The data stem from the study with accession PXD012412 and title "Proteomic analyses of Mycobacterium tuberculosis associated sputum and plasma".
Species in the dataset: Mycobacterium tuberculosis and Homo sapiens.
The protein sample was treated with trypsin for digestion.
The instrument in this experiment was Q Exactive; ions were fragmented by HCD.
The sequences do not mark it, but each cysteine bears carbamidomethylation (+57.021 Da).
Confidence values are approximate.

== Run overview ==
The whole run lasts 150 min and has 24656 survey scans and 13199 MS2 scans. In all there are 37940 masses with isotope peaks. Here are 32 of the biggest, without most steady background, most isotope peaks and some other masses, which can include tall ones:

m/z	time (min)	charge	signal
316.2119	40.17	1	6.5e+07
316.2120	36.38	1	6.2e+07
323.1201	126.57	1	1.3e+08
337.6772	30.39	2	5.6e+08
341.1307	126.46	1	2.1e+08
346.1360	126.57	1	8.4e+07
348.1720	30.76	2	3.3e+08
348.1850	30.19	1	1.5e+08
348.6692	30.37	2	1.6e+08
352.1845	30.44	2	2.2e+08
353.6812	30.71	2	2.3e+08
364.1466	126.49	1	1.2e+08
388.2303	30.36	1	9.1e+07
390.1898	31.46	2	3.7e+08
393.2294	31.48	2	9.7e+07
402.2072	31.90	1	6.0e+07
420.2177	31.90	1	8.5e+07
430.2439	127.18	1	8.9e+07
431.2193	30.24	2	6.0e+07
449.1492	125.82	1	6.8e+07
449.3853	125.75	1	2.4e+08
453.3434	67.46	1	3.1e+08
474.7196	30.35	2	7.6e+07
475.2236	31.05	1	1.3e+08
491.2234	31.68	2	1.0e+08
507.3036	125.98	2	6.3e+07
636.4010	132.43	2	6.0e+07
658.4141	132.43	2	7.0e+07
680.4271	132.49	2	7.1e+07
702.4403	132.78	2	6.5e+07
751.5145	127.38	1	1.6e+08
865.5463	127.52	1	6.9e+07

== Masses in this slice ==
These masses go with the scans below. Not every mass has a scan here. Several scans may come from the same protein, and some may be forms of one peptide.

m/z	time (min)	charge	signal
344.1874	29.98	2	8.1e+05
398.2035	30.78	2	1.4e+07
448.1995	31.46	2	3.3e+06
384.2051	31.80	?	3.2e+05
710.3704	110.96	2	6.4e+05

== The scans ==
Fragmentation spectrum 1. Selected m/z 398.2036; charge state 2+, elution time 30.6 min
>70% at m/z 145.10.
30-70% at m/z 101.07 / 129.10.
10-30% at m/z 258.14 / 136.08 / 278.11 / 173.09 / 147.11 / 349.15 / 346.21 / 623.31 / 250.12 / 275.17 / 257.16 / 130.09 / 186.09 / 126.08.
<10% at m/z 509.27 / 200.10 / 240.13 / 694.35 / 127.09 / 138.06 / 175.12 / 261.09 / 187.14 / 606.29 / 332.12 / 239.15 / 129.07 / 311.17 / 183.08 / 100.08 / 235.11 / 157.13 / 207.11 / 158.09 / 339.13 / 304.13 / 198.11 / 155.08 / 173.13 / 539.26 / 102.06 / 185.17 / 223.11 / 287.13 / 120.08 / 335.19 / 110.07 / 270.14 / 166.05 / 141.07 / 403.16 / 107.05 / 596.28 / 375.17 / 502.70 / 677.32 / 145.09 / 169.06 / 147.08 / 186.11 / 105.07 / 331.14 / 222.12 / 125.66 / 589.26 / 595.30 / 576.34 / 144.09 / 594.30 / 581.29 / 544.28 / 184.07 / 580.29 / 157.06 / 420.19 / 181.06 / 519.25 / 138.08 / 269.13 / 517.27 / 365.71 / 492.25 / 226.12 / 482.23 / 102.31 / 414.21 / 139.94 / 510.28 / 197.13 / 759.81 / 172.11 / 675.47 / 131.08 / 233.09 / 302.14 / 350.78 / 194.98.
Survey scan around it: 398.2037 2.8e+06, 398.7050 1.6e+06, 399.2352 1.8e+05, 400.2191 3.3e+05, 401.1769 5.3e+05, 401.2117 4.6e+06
Fragment annotation:
147.11  y1 +K
275.17  y2 +Q
346.21  y3 +A
509.27  y4 +Y
623.31  y5 +N
694.35  y6 +A
173.09  b2 +TA
287.13  b3 +N
129.10  y1-H2O
130.09  y1-NH3
257.16  y2-H2O
258.14  y2-NH3
492.25  y4-NH3
606.29  y5-NH3
677.32  y6-NH3
155.08  b2-H2O
269.13  b3-H2O
145.10  a2
158.09  int(AN-CO)
172.11  int(AQ-CO)
186.09  int(AN)
200.10  int(AQ)
207.11  int(YA-CO)
235.11  int(YA)
250.12  int(NY-CO)
278.11  int(NY)
349.15  int(ANY)
420.19  int(ANYA)
101.07  Q immonium
136.08  Y immonium
Possible sequences:
- TANYAQK: 99%
Protein: Immunoglobulin heavy variable 1-69 (IGHV1-69, P01742) (or a close relative)

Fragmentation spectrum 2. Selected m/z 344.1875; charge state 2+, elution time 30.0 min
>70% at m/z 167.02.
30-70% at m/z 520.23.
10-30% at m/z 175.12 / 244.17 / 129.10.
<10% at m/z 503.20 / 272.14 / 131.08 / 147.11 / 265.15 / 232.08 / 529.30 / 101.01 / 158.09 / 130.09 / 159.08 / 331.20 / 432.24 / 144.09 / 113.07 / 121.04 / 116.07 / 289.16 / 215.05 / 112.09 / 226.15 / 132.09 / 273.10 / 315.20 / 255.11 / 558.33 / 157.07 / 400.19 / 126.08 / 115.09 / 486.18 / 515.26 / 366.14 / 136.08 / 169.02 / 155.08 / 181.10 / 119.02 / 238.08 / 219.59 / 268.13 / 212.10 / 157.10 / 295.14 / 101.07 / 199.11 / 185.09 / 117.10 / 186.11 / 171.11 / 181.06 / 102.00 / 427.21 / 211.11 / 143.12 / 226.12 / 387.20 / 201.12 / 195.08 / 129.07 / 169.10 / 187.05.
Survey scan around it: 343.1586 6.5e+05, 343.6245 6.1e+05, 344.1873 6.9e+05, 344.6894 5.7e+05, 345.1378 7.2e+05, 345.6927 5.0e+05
Fragment annotation:
147.11  y1 +K
244.17  y2 +P
331.20  y3 +S
432.24  y4 +T
529.30  y5 +P
265.15  y5(2+)
159.08  b2 +AS
129.10  y1-H2O
130.09  y1-NH3
226.15  y2-H2O
131.08  a2
Possible sequences:
- ASPTSPK: 95%
Protein: Immunoglobulin alpha-2 heavy chain (P0DOX2) (or a close relative)

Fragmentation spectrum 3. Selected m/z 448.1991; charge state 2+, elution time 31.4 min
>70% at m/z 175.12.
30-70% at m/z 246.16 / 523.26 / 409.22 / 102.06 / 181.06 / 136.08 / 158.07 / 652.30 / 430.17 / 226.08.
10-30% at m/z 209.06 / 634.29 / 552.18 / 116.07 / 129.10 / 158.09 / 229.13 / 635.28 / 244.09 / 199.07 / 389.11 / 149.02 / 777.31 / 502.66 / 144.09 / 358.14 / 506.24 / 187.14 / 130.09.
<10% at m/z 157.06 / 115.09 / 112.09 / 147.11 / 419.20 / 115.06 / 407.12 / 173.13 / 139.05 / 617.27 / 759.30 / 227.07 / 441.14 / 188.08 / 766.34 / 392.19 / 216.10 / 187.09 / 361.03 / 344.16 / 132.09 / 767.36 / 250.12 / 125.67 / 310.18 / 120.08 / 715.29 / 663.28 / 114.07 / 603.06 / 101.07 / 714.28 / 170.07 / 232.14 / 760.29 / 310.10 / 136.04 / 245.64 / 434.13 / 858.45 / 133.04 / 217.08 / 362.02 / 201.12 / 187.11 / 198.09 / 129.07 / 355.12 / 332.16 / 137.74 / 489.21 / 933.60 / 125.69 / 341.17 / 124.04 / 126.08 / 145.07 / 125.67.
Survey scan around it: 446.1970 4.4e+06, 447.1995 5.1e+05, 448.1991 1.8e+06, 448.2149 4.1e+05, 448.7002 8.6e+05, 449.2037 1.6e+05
Fragment annotation:
175.12  y1 +R
246.16  y2 +A
409.22  y3 +Y
523.26  y4 +N
652.30  y5 +E
244.09  b2 +EN
158.09  y1-NH3
229.13  y2-NH3
392.19  y3-NH3
506.24  y4-NH3
634.29  y5-H2O
635.28  y5-NH3
226.08  b2-H2O
227.07  b2-NH3
355.12  b3-H2O
102.06  a1
216.10  a2
358.14  int(NEN)
112.09  R-NH3 immonium
136.08  Y immonium
Possible sequences:
- ENENYAR: 99%
Protein: Mucin-5B (MUC5B, Q9HC84)

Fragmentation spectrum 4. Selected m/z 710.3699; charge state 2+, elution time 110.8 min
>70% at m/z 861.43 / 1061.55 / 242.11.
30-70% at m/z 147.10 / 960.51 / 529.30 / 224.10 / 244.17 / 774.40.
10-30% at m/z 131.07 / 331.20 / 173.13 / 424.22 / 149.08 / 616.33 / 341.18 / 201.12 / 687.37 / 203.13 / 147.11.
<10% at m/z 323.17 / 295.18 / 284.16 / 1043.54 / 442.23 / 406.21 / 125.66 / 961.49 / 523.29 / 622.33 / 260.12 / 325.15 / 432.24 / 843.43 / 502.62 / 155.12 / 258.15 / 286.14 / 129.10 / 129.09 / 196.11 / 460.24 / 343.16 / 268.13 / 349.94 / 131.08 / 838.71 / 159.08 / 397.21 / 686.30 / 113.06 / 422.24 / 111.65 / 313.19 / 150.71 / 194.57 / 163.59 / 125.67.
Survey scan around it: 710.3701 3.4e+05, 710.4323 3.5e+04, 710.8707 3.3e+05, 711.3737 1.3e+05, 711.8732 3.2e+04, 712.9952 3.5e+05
Against scan 2, the neutral mass is about 732.36 Da heavier. Recurring here: scan 2's y1, y2, y3, y4 and y5.
Fragment annotation:
147.11  y1 +K
244.17  y2 +P
331.20  y3 +S
432.24  y4 +T
529.30  y5 +P
616.33  y6 +S
687.37  y7 +A
774.40  y8 +S
861.43  y9 +S
960.51  y10 +V
1061.55  y11 +T
159.08  b2 +GT
260.12  b3 +T
460.24  b5 +VT
129.10  y1-H2O
313.19  y3-H2O
843.43  y9-H2O
1043.54  y11-H2O
622.33  y13-H2O(2+)
242.11  b3-H2O
341.18  b4-H2O
442.23  b5-H2O
131.08  a2
173.13  int(TV-CO)
201.12  int(TV)
268.13  int(SPT-H2O)
286.14  int(SPT)
343.16  int(SASP)
Possible sequences:
- GTTVTVSSASPTSPK: 99%
Protein: Immunoglobulin alpha-2 heavy chain (P0DOX2)

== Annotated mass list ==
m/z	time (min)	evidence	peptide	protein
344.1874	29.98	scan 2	ASPTSPK	Immunoglobulin alpha-2 heavy chain (P0DOX2) (or a close relative)
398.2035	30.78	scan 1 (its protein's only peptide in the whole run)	TANYAQK	IGHV1-69 (or a close relative) (rests on one peptide)
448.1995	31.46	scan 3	ENENYAR	MUC5B
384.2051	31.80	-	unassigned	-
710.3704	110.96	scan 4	GTTVTVSSASPTSPK	Immunoglobulin alpha-2 heavy chain (P0DOX2)

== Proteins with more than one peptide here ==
- Scans 2 and 4: 2 peptides of Immunoglobulin alpha-2 heavy chain (P0DOX2). These scans cover residues 108-122 of its 455 residues. 1 of the peptides could also come from a close relative.